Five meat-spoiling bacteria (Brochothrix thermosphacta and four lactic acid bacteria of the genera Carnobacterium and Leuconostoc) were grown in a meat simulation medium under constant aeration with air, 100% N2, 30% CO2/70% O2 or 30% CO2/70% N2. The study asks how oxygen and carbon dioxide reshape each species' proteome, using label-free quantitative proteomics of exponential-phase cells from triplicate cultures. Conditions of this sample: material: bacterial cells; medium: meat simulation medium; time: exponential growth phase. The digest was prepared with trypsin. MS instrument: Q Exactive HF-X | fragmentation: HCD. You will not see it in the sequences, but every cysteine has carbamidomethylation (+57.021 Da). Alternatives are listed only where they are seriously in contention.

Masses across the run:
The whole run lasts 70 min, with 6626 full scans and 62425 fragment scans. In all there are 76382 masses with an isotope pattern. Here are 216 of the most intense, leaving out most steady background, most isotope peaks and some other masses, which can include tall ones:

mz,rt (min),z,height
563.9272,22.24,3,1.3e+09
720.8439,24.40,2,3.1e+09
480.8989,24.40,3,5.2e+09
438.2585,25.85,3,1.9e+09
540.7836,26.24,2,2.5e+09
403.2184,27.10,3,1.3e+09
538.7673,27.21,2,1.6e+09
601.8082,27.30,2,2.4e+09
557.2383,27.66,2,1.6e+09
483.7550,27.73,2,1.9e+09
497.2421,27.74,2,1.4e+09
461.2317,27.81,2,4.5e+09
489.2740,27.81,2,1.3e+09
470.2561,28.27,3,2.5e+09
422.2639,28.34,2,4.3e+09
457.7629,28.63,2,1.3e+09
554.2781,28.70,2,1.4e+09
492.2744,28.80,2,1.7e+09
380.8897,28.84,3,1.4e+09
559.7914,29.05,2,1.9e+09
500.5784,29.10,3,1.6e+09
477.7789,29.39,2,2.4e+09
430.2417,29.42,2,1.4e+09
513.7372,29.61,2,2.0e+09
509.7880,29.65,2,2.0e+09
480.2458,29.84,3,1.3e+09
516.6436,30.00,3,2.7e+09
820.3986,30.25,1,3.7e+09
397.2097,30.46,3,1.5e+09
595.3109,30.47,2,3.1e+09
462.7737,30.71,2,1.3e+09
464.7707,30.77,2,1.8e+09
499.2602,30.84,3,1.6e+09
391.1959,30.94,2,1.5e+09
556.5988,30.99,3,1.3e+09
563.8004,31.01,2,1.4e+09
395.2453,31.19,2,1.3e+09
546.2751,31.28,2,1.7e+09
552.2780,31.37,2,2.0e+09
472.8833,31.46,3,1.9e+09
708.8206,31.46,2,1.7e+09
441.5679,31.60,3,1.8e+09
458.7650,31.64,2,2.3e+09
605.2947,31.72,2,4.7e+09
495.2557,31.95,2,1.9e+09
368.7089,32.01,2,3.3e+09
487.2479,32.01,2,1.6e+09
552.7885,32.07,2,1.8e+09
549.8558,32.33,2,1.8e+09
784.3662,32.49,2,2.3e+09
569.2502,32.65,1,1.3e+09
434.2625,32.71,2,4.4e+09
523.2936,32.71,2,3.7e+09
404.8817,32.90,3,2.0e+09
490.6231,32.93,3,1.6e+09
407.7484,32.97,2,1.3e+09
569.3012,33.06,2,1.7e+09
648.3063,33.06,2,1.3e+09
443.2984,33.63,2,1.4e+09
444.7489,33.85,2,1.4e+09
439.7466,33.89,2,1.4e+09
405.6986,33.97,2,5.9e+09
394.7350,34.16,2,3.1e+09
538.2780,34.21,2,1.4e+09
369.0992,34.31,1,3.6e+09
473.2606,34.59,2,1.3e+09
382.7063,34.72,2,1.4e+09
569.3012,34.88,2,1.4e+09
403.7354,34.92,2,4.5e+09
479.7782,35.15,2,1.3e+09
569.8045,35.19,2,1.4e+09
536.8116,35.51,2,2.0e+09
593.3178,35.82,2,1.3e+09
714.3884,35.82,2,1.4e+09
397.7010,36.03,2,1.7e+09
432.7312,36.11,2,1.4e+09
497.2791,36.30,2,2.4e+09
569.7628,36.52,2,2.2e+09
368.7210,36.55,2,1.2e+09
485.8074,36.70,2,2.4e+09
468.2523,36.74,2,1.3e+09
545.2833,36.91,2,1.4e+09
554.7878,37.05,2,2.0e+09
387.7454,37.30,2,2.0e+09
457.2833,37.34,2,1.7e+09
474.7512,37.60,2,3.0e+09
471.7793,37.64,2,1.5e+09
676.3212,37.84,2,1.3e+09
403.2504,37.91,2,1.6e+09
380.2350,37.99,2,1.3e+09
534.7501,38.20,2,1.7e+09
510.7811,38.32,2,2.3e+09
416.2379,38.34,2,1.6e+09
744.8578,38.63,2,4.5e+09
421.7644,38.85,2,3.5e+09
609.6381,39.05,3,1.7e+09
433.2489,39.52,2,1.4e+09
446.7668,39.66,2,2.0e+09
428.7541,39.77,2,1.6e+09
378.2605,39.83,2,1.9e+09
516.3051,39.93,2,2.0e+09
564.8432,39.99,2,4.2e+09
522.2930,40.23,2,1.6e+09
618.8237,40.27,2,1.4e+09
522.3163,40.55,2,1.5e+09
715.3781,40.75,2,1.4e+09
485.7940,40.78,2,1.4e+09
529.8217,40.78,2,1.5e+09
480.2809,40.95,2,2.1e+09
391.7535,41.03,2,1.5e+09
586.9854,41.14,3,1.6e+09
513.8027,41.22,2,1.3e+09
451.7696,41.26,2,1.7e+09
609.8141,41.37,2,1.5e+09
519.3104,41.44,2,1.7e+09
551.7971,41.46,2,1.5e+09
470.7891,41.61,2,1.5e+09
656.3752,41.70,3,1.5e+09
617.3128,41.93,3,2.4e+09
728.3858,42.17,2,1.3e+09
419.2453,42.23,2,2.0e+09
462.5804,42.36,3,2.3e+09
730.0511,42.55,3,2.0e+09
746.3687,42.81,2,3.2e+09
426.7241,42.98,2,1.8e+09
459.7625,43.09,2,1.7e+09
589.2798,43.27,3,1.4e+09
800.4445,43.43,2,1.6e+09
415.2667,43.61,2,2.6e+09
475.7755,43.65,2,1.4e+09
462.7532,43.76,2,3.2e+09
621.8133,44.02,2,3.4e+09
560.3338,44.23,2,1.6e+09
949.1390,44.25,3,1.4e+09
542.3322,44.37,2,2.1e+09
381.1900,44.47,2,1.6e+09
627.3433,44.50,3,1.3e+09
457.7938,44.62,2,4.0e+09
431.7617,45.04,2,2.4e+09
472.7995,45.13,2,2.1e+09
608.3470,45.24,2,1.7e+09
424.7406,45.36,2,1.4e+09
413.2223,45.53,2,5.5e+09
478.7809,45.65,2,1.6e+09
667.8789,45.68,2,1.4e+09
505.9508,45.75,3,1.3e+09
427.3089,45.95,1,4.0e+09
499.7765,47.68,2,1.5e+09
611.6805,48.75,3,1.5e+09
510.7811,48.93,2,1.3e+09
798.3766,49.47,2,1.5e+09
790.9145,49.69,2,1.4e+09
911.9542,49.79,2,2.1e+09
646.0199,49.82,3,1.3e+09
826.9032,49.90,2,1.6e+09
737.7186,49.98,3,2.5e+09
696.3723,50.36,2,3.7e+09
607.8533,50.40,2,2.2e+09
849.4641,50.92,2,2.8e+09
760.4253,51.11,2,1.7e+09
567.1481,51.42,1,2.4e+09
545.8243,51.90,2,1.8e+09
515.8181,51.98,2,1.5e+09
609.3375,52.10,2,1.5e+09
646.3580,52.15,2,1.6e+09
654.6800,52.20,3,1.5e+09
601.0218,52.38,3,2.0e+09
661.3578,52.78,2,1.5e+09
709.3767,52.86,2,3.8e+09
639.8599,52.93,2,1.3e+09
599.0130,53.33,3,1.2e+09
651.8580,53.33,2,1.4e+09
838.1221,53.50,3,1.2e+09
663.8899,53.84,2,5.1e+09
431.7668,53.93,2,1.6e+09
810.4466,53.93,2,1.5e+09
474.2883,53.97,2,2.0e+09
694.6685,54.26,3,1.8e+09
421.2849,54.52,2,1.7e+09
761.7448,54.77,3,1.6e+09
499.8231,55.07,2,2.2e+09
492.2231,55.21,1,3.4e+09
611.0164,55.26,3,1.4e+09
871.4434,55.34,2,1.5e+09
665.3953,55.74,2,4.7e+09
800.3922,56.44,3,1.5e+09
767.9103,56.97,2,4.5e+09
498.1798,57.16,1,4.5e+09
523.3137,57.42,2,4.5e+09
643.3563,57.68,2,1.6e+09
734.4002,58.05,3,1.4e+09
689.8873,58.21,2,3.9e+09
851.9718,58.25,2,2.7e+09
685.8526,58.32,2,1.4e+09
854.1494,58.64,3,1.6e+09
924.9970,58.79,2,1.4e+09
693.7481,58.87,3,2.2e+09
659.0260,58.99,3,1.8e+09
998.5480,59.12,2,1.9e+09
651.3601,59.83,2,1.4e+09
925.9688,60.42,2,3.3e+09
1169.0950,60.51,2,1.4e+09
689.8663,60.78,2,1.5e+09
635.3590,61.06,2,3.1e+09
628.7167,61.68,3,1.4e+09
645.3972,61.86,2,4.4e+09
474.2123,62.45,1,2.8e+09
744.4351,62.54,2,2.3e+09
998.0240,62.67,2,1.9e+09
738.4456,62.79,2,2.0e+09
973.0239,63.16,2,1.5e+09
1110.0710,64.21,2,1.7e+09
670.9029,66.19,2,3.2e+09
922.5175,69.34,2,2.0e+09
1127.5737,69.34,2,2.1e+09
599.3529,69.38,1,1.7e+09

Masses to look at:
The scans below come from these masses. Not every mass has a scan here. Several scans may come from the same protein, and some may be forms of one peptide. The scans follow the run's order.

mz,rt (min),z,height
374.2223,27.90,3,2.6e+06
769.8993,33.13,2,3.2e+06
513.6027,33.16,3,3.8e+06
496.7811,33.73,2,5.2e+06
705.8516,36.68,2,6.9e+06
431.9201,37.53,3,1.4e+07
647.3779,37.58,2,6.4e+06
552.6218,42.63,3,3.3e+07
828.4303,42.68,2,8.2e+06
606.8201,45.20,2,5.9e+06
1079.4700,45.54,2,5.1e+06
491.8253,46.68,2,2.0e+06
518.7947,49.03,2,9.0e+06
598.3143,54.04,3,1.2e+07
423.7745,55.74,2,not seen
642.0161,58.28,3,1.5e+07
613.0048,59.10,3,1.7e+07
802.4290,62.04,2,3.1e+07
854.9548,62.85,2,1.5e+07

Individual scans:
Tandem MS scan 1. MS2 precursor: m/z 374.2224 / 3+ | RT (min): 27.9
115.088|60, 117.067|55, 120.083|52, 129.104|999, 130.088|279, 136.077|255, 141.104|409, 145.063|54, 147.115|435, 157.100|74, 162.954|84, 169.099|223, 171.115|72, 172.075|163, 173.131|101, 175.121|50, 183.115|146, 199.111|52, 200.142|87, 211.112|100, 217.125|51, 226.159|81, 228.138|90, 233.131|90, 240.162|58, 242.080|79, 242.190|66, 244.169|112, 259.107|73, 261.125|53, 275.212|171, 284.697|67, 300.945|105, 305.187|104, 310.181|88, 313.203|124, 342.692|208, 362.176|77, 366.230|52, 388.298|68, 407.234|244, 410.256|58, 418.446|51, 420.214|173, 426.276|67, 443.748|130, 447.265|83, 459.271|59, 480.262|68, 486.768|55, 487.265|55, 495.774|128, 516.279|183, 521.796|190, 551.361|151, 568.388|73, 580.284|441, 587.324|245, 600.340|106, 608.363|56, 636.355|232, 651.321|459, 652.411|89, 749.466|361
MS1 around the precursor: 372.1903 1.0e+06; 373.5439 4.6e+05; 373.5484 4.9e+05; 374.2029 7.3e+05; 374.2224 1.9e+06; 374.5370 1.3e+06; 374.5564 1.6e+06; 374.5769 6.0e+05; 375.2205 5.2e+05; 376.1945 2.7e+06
Candidate sequences:
* LNGSPTYIKK 99%
Interpreted peaks: 129.104: y1-H2O | 130.088: y1-NH3 | 136.077: Y immonium | 147.115: y1 | 200.142: a2 | 211.112: b2-NH3 | 228.138: b2 | 259.107: int NGS | 275.212: y2 | 362.176: int PTY | 366.230: y6-H2O^2+ | 388.298: y3 | 447.265: y8^2+ | 495.774: y9-NH3^2+ | 551.361: y4 | 652.411: y5 | 749.466: y6

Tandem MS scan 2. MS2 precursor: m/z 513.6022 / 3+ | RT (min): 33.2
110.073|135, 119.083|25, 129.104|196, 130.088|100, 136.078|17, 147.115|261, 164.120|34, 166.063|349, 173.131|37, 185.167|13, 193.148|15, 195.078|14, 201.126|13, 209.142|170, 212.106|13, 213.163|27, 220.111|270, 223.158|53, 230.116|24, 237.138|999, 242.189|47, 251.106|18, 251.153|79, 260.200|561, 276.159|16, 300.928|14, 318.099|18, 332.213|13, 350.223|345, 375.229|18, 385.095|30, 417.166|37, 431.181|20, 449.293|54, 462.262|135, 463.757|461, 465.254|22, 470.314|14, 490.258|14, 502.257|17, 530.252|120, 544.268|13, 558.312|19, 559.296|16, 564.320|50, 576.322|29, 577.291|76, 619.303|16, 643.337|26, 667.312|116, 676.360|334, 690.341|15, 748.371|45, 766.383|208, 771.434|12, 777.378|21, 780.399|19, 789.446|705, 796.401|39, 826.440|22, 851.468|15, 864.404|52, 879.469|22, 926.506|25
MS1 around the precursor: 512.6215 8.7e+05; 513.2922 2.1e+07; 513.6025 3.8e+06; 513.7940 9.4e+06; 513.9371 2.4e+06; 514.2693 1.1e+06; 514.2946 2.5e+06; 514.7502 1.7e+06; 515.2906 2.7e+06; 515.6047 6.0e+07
Candidate sequences:
* KVFNSVSSAEVDEK 90%
Interpreted peaks: 129.104: y1-H2O | 130.088: y1-NH3 | 147.115: y1 | 276.159: y2 | 490.258: y4 | 558.312: b5-H2O | 559.296: b5-NH3 | 576.322: b5 | 619.303: y5 | 690.341: y6 | 777.378: y7 | 864.404: y8
Further peaks fit a co-eluting peptide: VHIVDSDIK (2+), giving 237.138: b2 | 260.200: y2 | 350.223: b3 | 375.229: y3 | 449.293: b4 | 462.262: y4 | 564.320: b5 | 577.291: y5 | 676.360: y6 | 766.383: b7 | 789.446: y7 | 879.469: b8 | 926.506: y8

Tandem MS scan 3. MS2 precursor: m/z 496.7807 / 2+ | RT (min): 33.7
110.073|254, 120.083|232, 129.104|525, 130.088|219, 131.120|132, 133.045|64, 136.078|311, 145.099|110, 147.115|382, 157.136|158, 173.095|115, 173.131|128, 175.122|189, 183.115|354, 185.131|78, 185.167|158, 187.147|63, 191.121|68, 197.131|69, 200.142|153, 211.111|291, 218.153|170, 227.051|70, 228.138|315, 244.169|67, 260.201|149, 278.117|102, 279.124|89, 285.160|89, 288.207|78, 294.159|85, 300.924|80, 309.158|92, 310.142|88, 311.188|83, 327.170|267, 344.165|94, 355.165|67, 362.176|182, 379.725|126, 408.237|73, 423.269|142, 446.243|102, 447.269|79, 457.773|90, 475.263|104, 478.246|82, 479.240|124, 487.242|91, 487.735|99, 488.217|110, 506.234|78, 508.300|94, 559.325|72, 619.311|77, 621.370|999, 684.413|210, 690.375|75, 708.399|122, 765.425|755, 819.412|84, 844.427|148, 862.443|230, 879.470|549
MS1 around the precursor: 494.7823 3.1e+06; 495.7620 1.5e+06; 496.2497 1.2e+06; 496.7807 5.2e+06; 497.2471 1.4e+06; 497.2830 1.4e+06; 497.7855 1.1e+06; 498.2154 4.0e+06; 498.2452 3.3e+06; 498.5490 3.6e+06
Compared with scan 1, this peptide measures about 128.10 Da lighter. Shared peaks include that scan's b2 and y1. Shifted by that mass: scan 1's y3 to 260.201 (y2 here), y4 to 423.269 (y3 here), y6 to 621.370 (y5 here).
Candidate sequences:
* LNGSPTYIK 99%
Interpreted peaks: 129.104: y1-H2O | 130.088: y1-NH3 | 136.078: Y immonium | 147.115: y1 | 200.142: a2 | 211.111: b2-NH3 | 228.138: b2 | 260.201: y2 | 285.160: b3 | 311.188: y5^2+ | 344.165: int PTY-H2O | 355.165: b4-NH3 | 362.176: int PTY | 423.269: y3 | 475.263: int PTYI | 621.370: y5 | 708.399: y6 | 765.425: y7 | 862.443: y8-NH3 | 879.470: y8

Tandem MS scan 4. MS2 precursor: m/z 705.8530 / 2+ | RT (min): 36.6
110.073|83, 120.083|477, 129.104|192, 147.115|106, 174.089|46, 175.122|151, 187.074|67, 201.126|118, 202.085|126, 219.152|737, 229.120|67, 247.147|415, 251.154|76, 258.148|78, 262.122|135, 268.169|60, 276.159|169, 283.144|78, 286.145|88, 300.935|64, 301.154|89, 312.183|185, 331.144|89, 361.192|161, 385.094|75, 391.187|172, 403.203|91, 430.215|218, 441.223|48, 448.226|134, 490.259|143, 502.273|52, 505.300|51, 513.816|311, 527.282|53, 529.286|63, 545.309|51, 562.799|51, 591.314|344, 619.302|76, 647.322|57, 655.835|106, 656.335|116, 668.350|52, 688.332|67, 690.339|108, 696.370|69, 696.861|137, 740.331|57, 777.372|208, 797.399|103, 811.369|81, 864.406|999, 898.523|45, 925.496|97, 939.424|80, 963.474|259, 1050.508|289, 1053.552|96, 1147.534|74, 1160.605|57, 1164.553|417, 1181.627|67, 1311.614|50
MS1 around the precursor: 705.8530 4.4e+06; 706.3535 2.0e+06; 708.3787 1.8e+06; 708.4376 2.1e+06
Against scan 2, the neutral mass is about 128.09 Da lighter. Shared peaks include scan 2's y1, y2, y4, y5, y6, y7 and y8. Shifted by that mass: scan 2's b5 to 448.226 (b4 here).
Candidate sequences:
* VFNSVSSAEVDEK 99%
Interpreted peaks: 120.083: F immonium | 129.104: y1-H2O | 147.115: y1 | 174.089: int NS-CO | 201.126: int EV-CO | 202.085: int NS | 219.152: a2 | 229.120: int EV | 247.147: b2 | 258.148: y2-H2O | 262.122: int FN | 276.159: y2 | 283.144: int NSV-H2O | 301.154: int NSV | 361.192: b3 | 391.187: y3 | 430.215: b4-H2O | 448.226: b4 | 490.259: y4 | 529.286: b5-H2O | 619.302: y5 | 690.339: y6 | 777.372: y7 | 864.406: y8 | 963.474: y9 | 1050.508: y10 | 1147.534: y11-NH3 | 1164.553: y11 | 1311.614: y12

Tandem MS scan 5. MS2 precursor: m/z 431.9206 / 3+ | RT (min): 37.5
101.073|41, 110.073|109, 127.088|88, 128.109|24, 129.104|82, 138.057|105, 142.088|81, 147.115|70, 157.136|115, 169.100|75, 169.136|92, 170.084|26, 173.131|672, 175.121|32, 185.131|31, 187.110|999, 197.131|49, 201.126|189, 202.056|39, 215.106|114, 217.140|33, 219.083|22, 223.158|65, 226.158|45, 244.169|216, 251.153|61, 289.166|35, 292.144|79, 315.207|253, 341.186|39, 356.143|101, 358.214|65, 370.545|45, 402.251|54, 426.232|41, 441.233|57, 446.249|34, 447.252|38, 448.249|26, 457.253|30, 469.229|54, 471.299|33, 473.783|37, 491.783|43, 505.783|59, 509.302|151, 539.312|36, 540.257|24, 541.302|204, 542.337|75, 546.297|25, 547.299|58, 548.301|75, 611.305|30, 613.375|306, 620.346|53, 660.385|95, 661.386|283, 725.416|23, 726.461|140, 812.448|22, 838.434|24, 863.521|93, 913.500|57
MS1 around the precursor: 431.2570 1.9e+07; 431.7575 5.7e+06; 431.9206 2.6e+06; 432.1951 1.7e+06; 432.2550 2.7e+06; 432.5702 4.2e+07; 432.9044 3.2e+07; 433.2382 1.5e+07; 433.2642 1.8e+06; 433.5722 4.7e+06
Candidate sequences:
* AIPVTSSVINHR 90%
Interpreted peaks: 110.073: H immonium | 157.136: a2 | 175.121: y1 | 185.131: b2 | 370.545: y10^3+ | 448.249: y8-H2O^2+ | 457.253: y8^2+ | 539.312: y4 | 725.416: y6 | 812.448: y7 | 913.500: y8
Further peaks fit a co-eluting peptide: DVAM(ox)HIAAINPK (3+), giving 147.115: y1 | 215.106: b2 | 244.169: y2 | 358.214: y3 | 471.299: y4 | 542.337: y5 | 613.375: y6 | 726.461: y7 | 863.521: y8

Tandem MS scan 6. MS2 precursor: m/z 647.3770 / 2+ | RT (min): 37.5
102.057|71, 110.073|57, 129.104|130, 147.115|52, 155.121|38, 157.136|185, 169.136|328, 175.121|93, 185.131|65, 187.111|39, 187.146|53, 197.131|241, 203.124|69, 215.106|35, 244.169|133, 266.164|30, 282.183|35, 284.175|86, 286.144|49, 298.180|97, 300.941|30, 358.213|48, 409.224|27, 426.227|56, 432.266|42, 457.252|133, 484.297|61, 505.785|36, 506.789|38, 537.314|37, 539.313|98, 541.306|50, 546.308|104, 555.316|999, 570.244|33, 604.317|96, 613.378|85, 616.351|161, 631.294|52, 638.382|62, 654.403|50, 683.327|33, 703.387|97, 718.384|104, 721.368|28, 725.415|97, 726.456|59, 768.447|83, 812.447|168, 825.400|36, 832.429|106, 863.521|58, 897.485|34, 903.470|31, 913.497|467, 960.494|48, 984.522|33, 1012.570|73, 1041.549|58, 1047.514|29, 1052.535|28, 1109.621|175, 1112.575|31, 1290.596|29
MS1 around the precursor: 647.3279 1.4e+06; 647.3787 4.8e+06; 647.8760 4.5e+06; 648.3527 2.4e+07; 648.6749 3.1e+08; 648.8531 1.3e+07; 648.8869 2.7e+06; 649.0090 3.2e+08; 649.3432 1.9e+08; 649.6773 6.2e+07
The same neutral mass as scan 5, at another charge and at about the same time. Shared peaks include scan 5's b2, y1, y4, y6, y7, y8 and y8^2+.
Candidate sequences:
* AIPVTSSVINHR 99%
Interpreted peaks: 110.073: H immonium | 157.136: a2 | 169.136: int PV-CO | 175.121: y1 | 185.131: b2 | 187.111: int SV | 197.131: int PV | 282.183: b3 | 298.180: int PVT | 426.227: y3 | 457.252: y8^2+ | 506.789: y9^2+ | 539.313: y4 | 546.308: y10-H2O^2+ | 555.316: y10^2+ | 638.382: y5 | 725.415: y6 | 812.447: y7 | 913.497: y8 | 1012.570: y9 | 1109.621: y10

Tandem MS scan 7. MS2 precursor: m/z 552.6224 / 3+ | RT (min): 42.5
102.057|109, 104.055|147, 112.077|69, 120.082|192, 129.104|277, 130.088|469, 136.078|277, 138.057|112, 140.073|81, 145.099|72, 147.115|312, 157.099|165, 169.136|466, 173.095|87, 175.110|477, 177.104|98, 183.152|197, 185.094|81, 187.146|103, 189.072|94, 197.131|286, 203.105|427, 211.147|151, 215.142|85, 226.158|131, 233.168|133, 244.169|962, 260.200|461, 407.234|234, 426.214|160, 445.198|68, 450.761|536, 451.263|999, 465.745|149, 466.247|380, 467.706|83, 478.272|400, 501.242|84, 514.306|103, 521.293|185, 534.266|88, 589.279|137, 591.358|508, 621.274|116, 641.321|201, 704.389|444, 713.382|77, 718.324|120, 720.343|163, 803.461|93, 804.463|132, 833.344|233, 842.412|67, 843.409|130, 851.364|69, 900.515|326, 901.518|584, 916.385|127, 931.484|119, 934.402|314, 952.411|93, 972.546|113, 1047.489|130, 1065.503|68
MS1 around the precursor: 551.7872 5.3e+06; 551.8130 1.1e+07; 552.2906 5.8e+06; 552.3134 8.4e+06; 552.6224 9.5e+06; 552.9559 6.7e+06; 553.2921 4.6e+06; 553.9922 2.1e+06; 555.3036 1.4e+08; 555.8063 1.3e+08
Candidate sequences:
* ETGRYEDTLIAYPK 99%
Interpreted peaks: 102.057: a1 | 129.104: y1-H2O | 130.088: y1-NH3 | 136.078: Y immonium | 147.115: y1 | 203.105: a2 | 226.158: y2-H2O | 244.169: y2 | 407.234: y3 | 426.214: b4-H2O | 467.706: b8-H2O^2+ | 478.272: y4 | 589.279: b5-H2O | 591.358: y5 | 713.382: y12^2+ | 718.324: b6-H2O | 851.364: b7 | 934.402: b8-H2O | 952.411: b8 | 1047.489: b9-H2O | 1065.503: b9

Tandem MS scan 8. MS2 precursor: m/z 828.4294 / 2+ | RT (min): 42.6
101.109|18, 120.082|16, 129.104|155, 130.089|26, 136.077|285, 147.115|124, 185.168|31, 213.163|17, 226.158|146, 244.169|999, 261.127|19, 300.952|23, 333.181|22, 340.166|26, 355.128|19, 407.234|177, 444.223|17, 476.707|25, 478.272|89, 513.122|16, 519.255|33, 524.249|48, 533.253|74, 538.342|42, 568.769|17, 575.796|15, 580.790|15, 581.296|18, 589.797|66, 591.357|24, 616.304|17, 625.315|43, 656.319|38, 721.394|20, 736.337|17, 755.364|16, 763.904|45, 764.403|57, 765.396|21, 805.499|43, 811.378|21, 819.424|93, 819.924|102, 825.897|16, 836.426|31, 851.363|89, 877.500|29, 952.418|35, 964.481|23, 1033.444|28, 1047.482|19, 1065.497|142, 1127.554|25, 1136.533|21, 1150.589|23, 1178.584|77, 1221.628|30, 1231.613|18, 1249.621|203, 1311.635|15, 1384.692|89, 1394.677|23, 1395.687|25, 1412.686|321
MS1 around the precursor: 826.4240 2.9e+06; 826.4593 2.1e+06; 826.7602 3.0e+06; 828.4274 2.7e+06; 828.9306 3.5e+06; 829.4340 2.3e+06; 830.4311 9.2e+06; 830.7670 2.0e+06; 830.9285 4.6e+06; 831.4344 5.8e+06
Same neutral mass as scan 7, at another charge and at about the same time. Recurring here: that scan's b7, b8, b9, y1, y2, y3, y4 and y5.
Candidate sequences:
* ETGRYEDTLIAYPK 99%
Interpreted peaks: 101.109: K immonium | 129.104: y1-H2O | 130.089: y1-NH3 | 136.077: Y immonium | 147.115: y1 | 226.158: y2-H2O | 244.169: y2 | 261.127: int YP | 407.234: y3 | 444.223: b4 | 476.707: b8^2+ | 478.272: y4 | 524.249: b9-H2O^2+ | 533.253: b9^2+ | 580.790: b10-H2O^2+ | 581.296: b10-H2O^2+ 13C | 589.797: b10^2+ | 591.357: y5 | 616.304: b11-H2O^2+ | 625.315: b11^2+ | 736.337: b6 | 763.904: y13^2+ | 764.403: y13^2+ 13C | 805.499: y7 | 819.424: p-H2O^2+ | 819.924: p-H2O^2+ 13C | 851.363: b7 | 952.418: b8 | 1047.482: b9-H2O | 1065.497: b9 | 1150.589: a10 | 1178.584: b10 | 1221.628: a11 | 1231.613: b11-H2O | 1249.621: b11 | 1384.692: a12 | 1394.677: b12-H2O | 1395.687: b12-H2O 13C | 1412.686: b12

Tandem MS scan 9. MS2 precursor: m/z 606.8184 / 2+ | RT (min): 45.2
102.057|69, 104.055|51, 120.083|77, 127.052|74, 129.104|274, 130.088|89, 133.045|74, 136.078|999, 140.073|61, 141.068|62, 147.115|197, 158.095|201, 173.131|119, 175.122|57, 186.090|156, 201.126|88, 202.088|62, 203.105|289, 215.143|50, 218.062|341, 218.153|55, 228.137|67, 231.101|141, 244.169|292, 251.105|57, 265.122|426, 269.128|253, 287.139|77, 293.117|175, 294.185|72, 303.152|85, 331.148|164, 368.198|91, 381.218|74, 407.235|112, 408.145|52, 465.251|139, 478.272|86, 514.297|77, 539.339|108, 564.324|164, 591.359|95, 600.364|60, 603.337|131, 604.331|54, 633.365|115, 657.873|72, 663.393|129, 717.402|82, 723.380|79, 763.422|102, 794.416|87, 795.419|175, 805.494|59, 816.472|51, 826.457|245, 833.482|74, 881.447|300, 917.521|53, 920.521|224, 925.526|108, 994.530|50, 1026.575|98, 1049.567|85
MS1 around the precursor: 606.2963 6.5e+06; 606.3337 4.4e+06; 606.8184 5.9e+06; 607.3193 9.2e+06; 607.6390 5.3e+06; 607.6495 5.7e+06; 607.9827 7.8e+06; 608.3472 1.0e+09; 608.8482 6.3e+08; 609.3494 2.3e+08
Relative to scan 8, this peptide measures about 443.22 Da lighter. Recurring here: scan 8's y1, y2, y3, y4, y5 and y7. Moved by the same mass: that scan's b6 to 293.117 (b2 here), b7 to 408.145 (b3 here).
Candidate sequences:
* YEDTLIAYPK 99%
Interpreted peaks: 102.057: E immonium | 129.104: y1-H2O | 130.088: y1-NH3 | 136.078: Y immonium | 147.115: y1 | 244.169: y2 | 265.122: a2 | 293.117: b2 | 407.235: y3 | 408.145: b3 | 478.272: y4 | 591.359: y5 | 805.494: y7 | 920.521: y8 | 1049.567: y9

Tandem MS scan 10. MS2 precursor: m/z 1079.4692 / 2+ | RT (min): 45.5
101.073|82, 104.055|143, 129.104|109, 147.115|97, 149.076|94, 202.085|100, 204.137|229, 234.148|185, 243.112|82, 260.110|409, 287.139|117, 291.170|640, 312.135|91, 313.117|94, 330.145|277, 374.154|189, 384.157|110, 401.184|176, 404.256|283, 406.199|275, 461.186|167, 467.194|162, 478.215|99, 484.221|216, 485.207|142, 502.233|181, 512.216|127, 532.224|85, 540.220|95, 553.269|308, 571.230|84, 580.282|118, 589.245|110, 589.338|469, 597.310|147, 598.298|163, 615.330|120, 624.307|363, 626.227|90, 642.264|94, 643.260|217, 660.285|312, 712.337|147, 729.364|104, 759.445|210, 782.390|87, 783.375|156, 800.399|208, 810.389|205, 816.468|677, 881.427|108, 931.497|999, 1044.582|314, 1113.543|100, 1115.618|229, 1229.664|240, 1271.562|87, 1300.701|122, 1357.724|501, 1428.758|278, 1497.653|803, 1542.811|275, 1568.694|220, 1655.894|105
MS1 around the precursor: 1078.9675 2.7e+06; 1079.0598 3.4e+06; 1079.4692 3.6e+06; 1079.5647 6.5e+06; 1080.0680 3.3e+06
Candidate sequences:
* MQNSQAPETCEAWAFGDSK via the M+1 peak 98%
Interpreted peaks: 101.073: Q immonium | 104.055: M immonium | 129.104: y1-H2O | 147.115: y1 | 234.148: y2 | 260.110: b2 | 287.139: int SQA | 312.135: int QNS-H2O | 330.145: int QNS | 374.154: b3 | 401.184: int NSQA | 406.199: y4 | 461.186: b4 | 553.269: y5 | 589.245: b5 | 624.307: y6 | 643.260: b6-NH3 | 660.285: b6 | 810.389: y7 | 881.427: y8 | 1271.562: y11 | 1497.653: y13 | 1568.694: y14

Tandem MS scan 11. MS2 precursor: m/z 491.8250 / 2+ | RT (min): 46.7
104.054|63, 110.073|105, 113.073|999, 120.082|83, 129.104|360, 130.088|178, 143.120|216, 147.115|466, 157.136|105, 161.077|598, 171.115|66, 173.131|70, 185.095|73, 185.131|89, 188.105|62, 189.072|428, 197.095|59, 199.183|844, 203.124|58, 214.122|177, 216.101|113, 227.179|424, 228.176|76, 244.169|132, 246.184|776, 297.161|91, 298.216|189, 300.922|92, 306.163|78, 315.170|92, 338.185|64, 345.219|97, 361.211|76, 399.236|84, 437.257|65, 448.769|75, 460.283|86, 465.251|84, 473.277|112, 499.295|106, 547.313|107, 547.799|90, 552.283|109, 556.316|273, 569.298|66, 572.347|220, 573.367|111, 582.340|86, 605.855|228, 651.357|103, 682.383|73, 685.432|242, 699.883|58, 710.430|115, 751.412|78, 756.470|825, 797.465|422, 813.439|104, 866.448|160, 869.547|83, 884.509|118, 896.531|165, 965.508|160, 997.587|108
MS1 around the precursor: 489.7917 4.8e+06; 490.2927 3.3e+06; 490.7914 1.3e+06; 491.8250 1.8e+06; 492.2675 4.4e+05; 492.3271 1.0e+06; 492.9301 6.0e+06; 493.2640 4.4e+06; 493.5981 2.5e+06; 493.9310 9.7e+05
Candidate sequences:
* LLALVQTPK 99%
Interpreted peaks: 129.104: y1-H2O | 130.088: y1-NH3 | 147.115: y1 | 199.183: a2 | 227.179: b2 | 244.169: y2 | 298.216: b3 | 345.219: y3 | 473.277: y4 | 572.347: y5 | 685.432: y6 | 756.470: y7 | 869.547: y8

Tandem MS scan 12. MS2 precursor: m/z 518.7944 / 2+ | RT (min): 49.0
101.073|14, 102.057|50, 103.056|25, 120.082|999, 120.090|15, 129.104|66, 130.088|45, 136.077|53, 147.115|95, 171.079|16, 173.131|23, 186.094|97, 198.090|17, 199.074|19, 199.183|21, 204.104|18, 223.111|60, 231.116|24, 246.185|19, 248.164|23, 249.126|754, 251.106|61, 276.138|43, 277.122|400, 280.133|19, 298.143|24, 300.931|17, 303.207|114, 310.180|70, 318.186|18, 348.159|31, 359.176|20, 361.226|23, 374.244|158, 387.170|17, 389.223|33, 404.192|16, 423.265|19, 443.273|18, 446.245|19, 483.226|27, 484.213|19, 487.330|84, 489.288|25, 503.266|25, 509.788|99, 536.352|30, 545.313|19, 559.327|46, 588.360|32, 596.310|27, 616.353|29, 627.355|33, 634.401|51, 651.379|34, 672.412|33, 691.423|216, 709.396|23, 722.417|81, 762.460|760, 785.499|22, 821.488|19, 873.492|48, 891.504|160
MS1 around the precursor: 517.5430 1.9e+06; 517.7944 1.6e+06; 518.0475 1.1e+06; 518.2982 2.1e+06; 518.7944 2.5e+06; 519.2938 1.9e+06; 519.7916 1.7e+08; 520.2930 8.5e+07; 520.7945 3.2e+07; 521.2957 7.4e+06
Candidate sequences:
* QSVADLLYK 90%
Interpreted peaks: 101.073: a1 | 129.104: y1-H2O | 130.088: y1-NH3 | 136.077: Y immonium | 147.115: y1 | 198.090: b2-H2O | 199.074: b2-NH3 | 298.143: b3-NH3 | 310.180: y2 | 423.265: y3 | 483.226: b5-H2O | 484.213: b5-NH3 | 509.788: p-H2O^2+ | 536.352: y4 | 596.310: b6-H2O | 651.379: y5 | 709.396: b7-H2O | 722.417: y6 | 821.488: y7
Further peaks fit a co-eluting peptide: FEAGFIAGVK (2+), giving 246.185: y2 | 277.122: b2 | 303.207: y3 | 348.159: b3 | 374.244: y4 | 487.330: y5 | 634.401: y6 | 691.423: y7 | 762.460: y8 | 891.504: y9

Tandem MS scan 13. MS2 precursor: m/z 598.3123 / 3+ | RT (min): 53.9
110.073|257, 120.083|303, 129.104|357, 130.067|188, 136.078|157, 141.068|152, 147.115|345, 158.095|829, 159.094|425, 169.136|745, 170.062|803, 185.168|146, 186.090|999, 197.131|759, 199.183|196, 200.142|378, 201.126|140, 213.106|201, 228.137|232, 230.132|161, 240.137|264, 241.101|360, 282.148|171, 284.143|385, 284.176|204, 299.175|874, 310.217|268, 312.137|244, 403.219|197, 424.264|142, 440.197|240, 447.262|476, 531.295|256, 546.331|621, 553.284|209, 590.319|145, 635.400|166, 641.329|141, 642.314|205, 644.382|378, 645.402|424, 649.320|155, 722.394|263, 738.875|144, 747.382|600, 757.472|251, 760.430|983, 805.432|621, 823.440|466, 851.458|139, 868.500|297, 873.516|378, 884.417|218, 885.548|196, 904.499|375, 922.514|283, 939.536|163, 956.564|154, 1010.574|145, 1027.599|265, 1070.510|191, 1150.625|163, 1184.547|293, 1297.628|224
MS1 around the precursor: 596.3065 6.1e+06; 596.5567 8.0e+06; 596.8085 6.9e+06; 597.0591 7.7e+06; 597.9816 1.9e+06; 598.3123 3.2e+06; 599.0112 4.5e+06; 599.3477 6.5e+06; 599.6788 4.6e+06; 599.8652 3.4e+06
Candidate sequences:
* NAIPVLNWNELDEHK via the M+1 peak 99%
Interpreted peaks: 110.073: H immonium | 129.104: y1-H2O | 147.115: y1 | 158.095: a2 | 159.094: W immonium | 186.090: b2 | 282.148: b3-NH3 | 284.176: y2 | 299.175: b3 | 310.217: int IPV | 641.329: y5 | 649.320: y10^2+ | 738.875: y12-NH3^2+ | 747.382: y12^2+ | 884.417: y7 | 1070.510: y8 | 1184.547: y9 | 1297.628: y10

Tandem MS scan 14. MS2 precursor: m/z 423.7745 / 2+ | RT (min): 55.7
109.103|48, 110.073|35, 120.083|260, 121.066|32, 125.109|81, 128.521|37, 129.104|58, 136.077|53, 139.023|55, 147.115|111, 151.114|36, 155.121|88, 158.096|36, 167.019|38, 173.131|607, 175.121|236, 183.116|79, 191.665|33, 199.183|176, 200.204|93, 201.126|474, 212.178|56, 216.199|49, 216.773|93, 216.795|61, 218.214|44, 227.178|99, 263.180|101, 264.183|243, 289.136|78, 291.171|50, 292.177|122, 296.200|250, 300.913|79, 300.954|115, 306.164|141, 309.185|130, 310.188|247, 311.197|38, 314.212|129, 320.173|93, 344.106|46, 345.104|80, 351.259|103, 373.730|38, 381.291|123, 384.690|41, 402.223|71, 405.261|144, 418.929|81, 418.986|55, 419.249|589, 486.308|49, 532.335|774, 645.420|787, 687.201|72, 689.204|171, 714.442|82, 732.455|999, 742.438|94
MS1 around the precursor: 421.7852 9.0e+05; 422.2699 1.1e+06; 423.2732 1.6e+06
Candidate sequences:
* LSLLLMR via the M+1 peak 99%
Interpreted peaks: 158.096: y1-NH3 | 173.131: a2 | 175.121: y1 | 183.116: b2-H2O | 199.183: int LL-CO | 201.126: b2 | 227.178: int LL | 289.136: y2-NH3 | 296.200: b3-H2O | 306.164: y2 | 314.212: b3 | 402.223: y3-NH3 | 419.249: y3 | 532.335: y4 | 645.420: y5 | 714.442: y6-H2O | 732.455: y6

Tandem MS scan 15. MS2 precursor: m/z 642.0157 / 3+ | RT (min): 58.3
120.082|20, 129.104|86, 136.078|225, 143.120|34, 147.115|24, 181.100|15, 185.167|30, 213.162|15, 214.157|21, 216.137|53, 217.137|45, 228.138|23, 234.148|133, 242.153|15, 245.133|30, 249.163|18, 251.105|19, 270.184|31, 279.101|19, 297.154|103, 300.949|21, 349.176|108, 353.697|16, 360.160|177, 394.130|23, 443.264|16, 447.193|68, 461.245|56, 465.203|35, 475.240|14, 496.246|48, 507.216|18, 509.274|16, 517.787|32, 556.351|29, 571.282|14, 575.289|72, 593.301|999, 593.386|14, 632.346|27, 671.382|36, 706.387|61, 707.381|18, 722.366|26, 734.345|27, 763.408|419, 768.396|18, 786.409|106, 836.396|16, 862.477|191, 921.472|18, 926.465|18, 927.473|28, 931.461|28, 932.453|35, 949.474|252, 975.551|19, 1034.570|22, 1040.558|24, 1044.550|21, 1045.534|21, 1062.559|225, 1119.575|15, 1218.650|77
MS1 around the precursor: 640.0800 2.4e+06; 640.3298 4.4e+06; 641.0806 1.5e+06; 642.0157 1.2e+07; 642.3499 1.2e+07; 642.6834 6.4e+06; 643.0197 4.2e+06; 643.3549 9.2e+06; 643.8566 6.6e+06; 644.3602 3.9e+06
Candidate sequences:
* SKLNLDDYLVGIPFDSK 99%
Interpreted peaks: 120.082: F immonium | 129.104: y1-H2O | 136.078: Y immonium | 147.115: y1 | 185.167: int LV-CO | 213.162: int LV | 216.137: b2 | 217.137: int PF-CO | 228.138: int LN | 234.148: y2 | 245.133: int PF | 251.105: int DY-CO | 270.184: int LVG | 279.101: int DY | 297.154: y5^2+ | 349.176: y3 | 353.697: y6^2+ | 360.160: int PFD | 394.130: int DDY | 443.264: b4 | 447.193: int PFDS | 475.240: b8^2+ | 496.246: y4 | 507.216: int LDDY | 556.351: b5 | 575.289: y5-H2O | 593.301: y5 | 671.382: b6 | 706.387: y6 | 763.408: y7 | 768.396: b7-H2O | 786.409: b7 | 862.477: y8 | 931.461: b8-H2O | 932.453: b8-NH3 | 949.474: b8 | 1034.570: a9 | 1044.550: b9-H2O | 1045.534: b9-NH3 | 1062.559: b9 | 1218.650: b11

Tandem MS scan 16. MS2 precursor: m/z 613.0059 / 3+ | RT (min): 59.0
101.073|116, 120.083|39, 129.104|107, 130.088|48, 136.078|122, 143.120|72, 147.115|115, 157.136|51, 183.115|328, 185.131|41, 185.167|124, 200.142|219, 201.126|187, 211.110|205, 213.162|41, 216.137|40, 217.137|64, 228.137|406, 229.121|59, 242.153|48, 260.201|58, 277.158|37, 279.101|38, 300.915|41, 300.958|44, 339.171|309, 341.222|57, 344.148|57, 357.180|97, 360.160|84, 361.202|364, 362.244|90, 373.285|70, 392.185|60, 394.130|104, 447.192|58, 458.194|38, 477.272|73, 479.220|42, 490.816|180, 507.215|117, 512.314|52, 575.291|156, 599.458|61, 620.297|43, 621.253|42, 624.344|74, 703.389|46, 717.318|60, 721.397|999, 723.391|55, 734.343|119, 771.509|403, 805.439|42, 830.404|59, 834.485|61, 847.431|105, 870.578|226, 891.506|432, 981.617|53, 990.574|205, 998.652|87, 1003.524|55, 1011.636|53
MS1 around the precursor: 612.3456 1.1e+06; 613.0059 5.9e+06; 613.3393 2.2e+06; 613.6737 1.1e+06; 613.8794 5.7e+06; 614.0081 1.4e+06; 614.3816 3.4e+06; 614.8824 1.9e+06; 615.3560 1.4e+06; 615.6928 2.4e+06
Candidate sequences:
* LNLDDYLVGIPFDSKK 99%
Interpreted peaks: 120.083: F immonium | 129.104: y1-H2O | 130.088: y1-NH3 | 136.078: Y immonium | 147.115: y1 | 185.167: int LV-CO | 200.142: a2 | 211.110: b2-NH3 | 213.162: int LV | 216.137: int SK | 228.137: b2 | 277.158: int YL | 279.101: int DY | 341.222: b3 | 344.148: int LDD | 360.160: int PFD | 361.202: y6^2+ | 362.244: y3 | 392.185: int DYL | 394.130: int DDY | 447.192: int PFDS | 458.194: int NLDD | 477.272: y4 | 507.215: int LDDY | 575.291: int PFDSK | 624.344: y5 | 703.389: y6-H2O | 717.318: b6-NH3 | 721.397: y6 | 734.343: b6 | 805.439: y14^2+ | 830.404: b7-NH3 | 834.485: y7 | 847.431: b7 | 891.506: y8 | 990.574: y9 | 1003.524: b9
Further peaks fit a co-eluting peptide: EVQVGDLLLIK (2+), giving 229.121: b2 | 260.201: y2 | 357.180: b3 | 373.285: y3 | 599.458: y5 | 771.509: y7 | 870.578: y8

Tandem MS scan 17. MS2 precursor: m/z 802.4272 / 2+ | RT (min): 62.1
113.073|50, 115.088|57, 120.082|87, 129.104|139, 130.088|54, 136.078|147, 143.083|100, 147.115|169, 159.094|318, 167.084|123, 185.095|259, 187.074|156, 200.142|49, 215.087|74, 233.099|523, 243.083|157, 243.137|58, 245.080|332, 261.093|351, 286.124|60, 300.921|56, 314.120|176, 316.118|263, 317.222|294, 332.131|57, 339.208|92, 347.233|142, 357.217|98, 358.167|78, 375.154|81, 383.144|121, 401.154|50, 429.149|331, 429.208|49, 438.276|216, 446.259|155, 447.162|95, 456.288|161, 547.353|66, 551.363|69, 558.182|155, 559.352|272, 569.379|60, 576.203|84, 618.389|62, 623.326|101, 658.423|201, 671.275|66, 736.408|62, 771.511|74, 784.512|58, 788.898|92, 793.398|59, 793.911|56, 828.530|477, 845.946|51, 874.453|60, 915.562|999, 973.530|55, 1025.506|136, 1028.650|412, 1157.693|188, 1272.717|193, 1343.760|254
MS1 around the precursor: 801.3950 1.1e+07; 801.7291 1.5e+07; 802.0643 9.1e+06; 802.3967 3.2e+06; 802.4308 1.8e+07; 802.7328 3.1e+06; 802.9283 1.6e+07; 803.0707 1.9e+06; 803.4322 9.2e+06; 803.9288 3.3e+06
Candidate sequences:
* EMADELSGLVLEGLK 99%
Interpreted peaks: 129.104: y1-H2O | 130.088: y1-NH3 | 147.115: y1 | 187.074: int AD | 233.099: a2 | 243.083: b2-H2O | 243.137: int EL | 245.080: int DE | 261.093: b2 | 314.120: b3-H2O | 316.118: int ADE | 317.222: y3 | 332.131: b3 | 357.217: int SGLV | 358.167: int DEL | 429.149: b4-H2O | 447.162: b4 | 559.352: y5 | 576.203: b5 | 658.423: y6 | 671.275: b6-H2O | 771.511: y7 | 793.911: p-NH3^2+ | 828.530: y8 | 915.562: y9 | 1028.650: y10 | 1157.693: y11 | 1272.717: y12 | 1343.760: y13

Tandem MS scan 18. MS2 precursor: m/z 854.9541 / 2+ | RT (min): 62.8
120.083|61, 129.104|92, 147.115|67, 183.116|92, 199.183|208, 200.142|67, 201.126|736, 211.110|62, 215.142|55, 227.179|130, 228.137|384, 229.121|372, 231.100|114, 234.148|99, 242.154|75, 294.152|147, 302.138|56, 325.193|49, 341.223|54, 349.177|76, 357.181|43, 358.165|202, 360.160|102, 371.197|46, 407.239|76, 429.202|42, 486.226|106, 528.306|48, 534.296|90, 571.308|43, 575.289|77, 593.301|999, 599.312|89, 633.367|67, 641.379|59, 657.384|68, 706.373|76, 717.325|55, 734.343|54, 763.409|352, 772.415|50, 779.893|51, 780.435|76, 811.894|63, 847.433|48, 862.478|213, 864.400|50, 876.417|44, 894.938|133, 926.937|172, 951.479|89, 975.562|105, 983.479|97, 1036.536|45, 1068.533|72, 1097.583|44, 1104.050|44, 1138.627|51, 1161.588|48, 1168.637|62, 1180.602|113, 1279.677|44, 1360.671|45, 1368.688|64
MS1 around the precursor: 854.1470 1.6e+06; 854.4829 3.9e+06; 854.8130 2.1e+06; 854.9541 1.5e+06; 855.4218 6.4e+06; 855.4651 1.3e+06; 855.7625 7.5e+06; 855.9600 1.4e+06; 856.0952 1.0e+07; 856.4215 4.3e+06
Relative to scan 16, the neutral mass is about 128.10 Da lighter. Recurring here: scan 16's b2, b3, b6, b7 and y1. Moved by the same mass: scan 16's y3 to 234.148 (y2 here), y4 to 349.177 (y3 here), y6 to 593.301 (y5 here), y8 to 763.409 (y7 here), y9 to 862.478 (y8 here).
Candidate sequences:
* LNLDDYLVGIPFDSK 99%
Interpreted peaks: 120.083: F immonium | 129.104: y1-H2O | 147.115: y1 | 200.142: a2 | 211.110: b2-NH3 | 228.137: b2 | 234.148: y2 | 341.223: b3 | 349.177: y3 | 360.160: int PFD | 575.289: y5-H2O | 593.301: y5 | 717.325: b6-NH3 | 734.343: b6 | 763.409: y7 | 847.433: b7 | 862.478: y8 | 975.562: y9 | 1138.627: y10 | 1368.688: y12
Further peaks fit a co-eluting peptide: LLTEALGDKVQLVGDDLFVTNTAK (3+), giving 227.179: b2 | 528.306: b5 | 534.296: y5 | 633.367: y6 | 780.435: y7 | 1180.602: y11 | 1279.677: y12

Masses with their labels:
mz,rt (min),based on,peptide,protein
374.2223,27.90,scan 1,LNGSPTYIKK,Rrf2 family transcriptional regulator (A0AAW9K484)
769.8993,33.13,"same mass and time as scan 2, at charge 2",KVFNSVSSAEVDEK,Rrf2 family transcriptional regulator (A0AAW9K484)
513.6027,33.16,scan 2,KVFNSVSSAEVDEK,Rrf2 family transcriptional regulator (A0AAW9K484)
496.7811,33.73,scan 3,LNGSPTYIK,Rrf2 family transcriptional regulator (A0AAW9K484)
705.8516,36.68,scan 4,VFNSVSSAEVDEK,Rrf2 family transcriptional regulator (A0AAW9K484)
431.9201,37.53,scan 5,AIPVTSSVINHR,Rrf2 family transcriptional regulator (A0AAW9K484)
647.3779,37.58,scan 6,AIPVTSSVINHR,Rrf2 family transcriptional regulator (A0AAW9K484)
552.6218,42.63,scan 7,ETGRYEDTLIAYPK,DUF3013 family protein (A0AAW9K0F6)
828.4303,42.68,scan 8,ETGRYEDTLIAYPK,DUF3013 family protein (A0AAW9K0F6)
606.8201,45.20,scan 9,YEDTLIAYPK,DUF3013 family protein (A0AAW9K0F6)
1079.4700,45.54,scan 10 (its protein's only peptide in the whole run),MQNSQAPETCEAWAFGDSK via the M+1 peak,ASCH domain-containing protein (A0AAW9K1E6) (rests on one peptide)
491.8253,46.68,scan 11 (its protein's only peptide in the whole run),LLALVQTPK,Putative carnobacteriocin-BM1 immunity protein (P38581) (rests on one peptide)
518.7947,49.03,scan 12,QSVADLLYK,Rrf2 family transcriptional regulator (A0AAW9K484)
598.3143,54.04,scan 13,NAIPVLNWNELDEHK via the M+1 peak,Rrf2 family transcriptional regulator (A0AAW9K484)
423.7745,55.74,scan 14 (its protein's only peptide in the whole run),LSLLLMR via the M+1 peak,Putative carnobacteriocin-BM1 immunity protein (P38581) (rests on one peptide)
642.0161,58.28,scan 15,SKLNLDDYLVGIPFDSK,DUF3013 family protein (A0AAW9K0F6)
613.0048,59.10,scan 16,LNLDDYLVGIPFDSKK,DUF3013 family protein (A0AAW9K0F6)
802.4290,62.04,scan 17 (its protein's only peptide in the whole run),EMADELSGLVLEGLK,ASCH domain-containing protein (A0AAW9K1E6) (rests on one peptide)
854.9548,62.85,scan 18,LNLDDYLVGIPFDSK,DUF3013 family protein (A0AAW9K0F6)

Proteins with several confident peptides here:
- Scans 1, 2, 3, 4, 5, 6, 12 and 13: 7 peptides of Rrf2 family transcriptional regulator (RAK27_05915, A0AAW9K484). These scans cover residues 23-44, 132-140, 145-159 and 164-177 of its 177 residues.
- Scans 7, 8, 9, 15, 16 and 18: 5 peptides of DUF3013 family protein (RAK27_05055, A0AAW9K0F6). These scans cover residues 77-94 and 149-162 of its 163 residues.
- Scans 10 and 17: 2 peptides of ASCH domain-containing protein (RAK27_02920, A0AAW9K1E6). These scans cover residues 1-34 of its 138 residues.
- Scans 11 and 14: 2 peptides of Putative carnobacteriocin-BM1 immunity protein (P38581). These scans cover residues 29-35 and 75-83 of its 88 residues.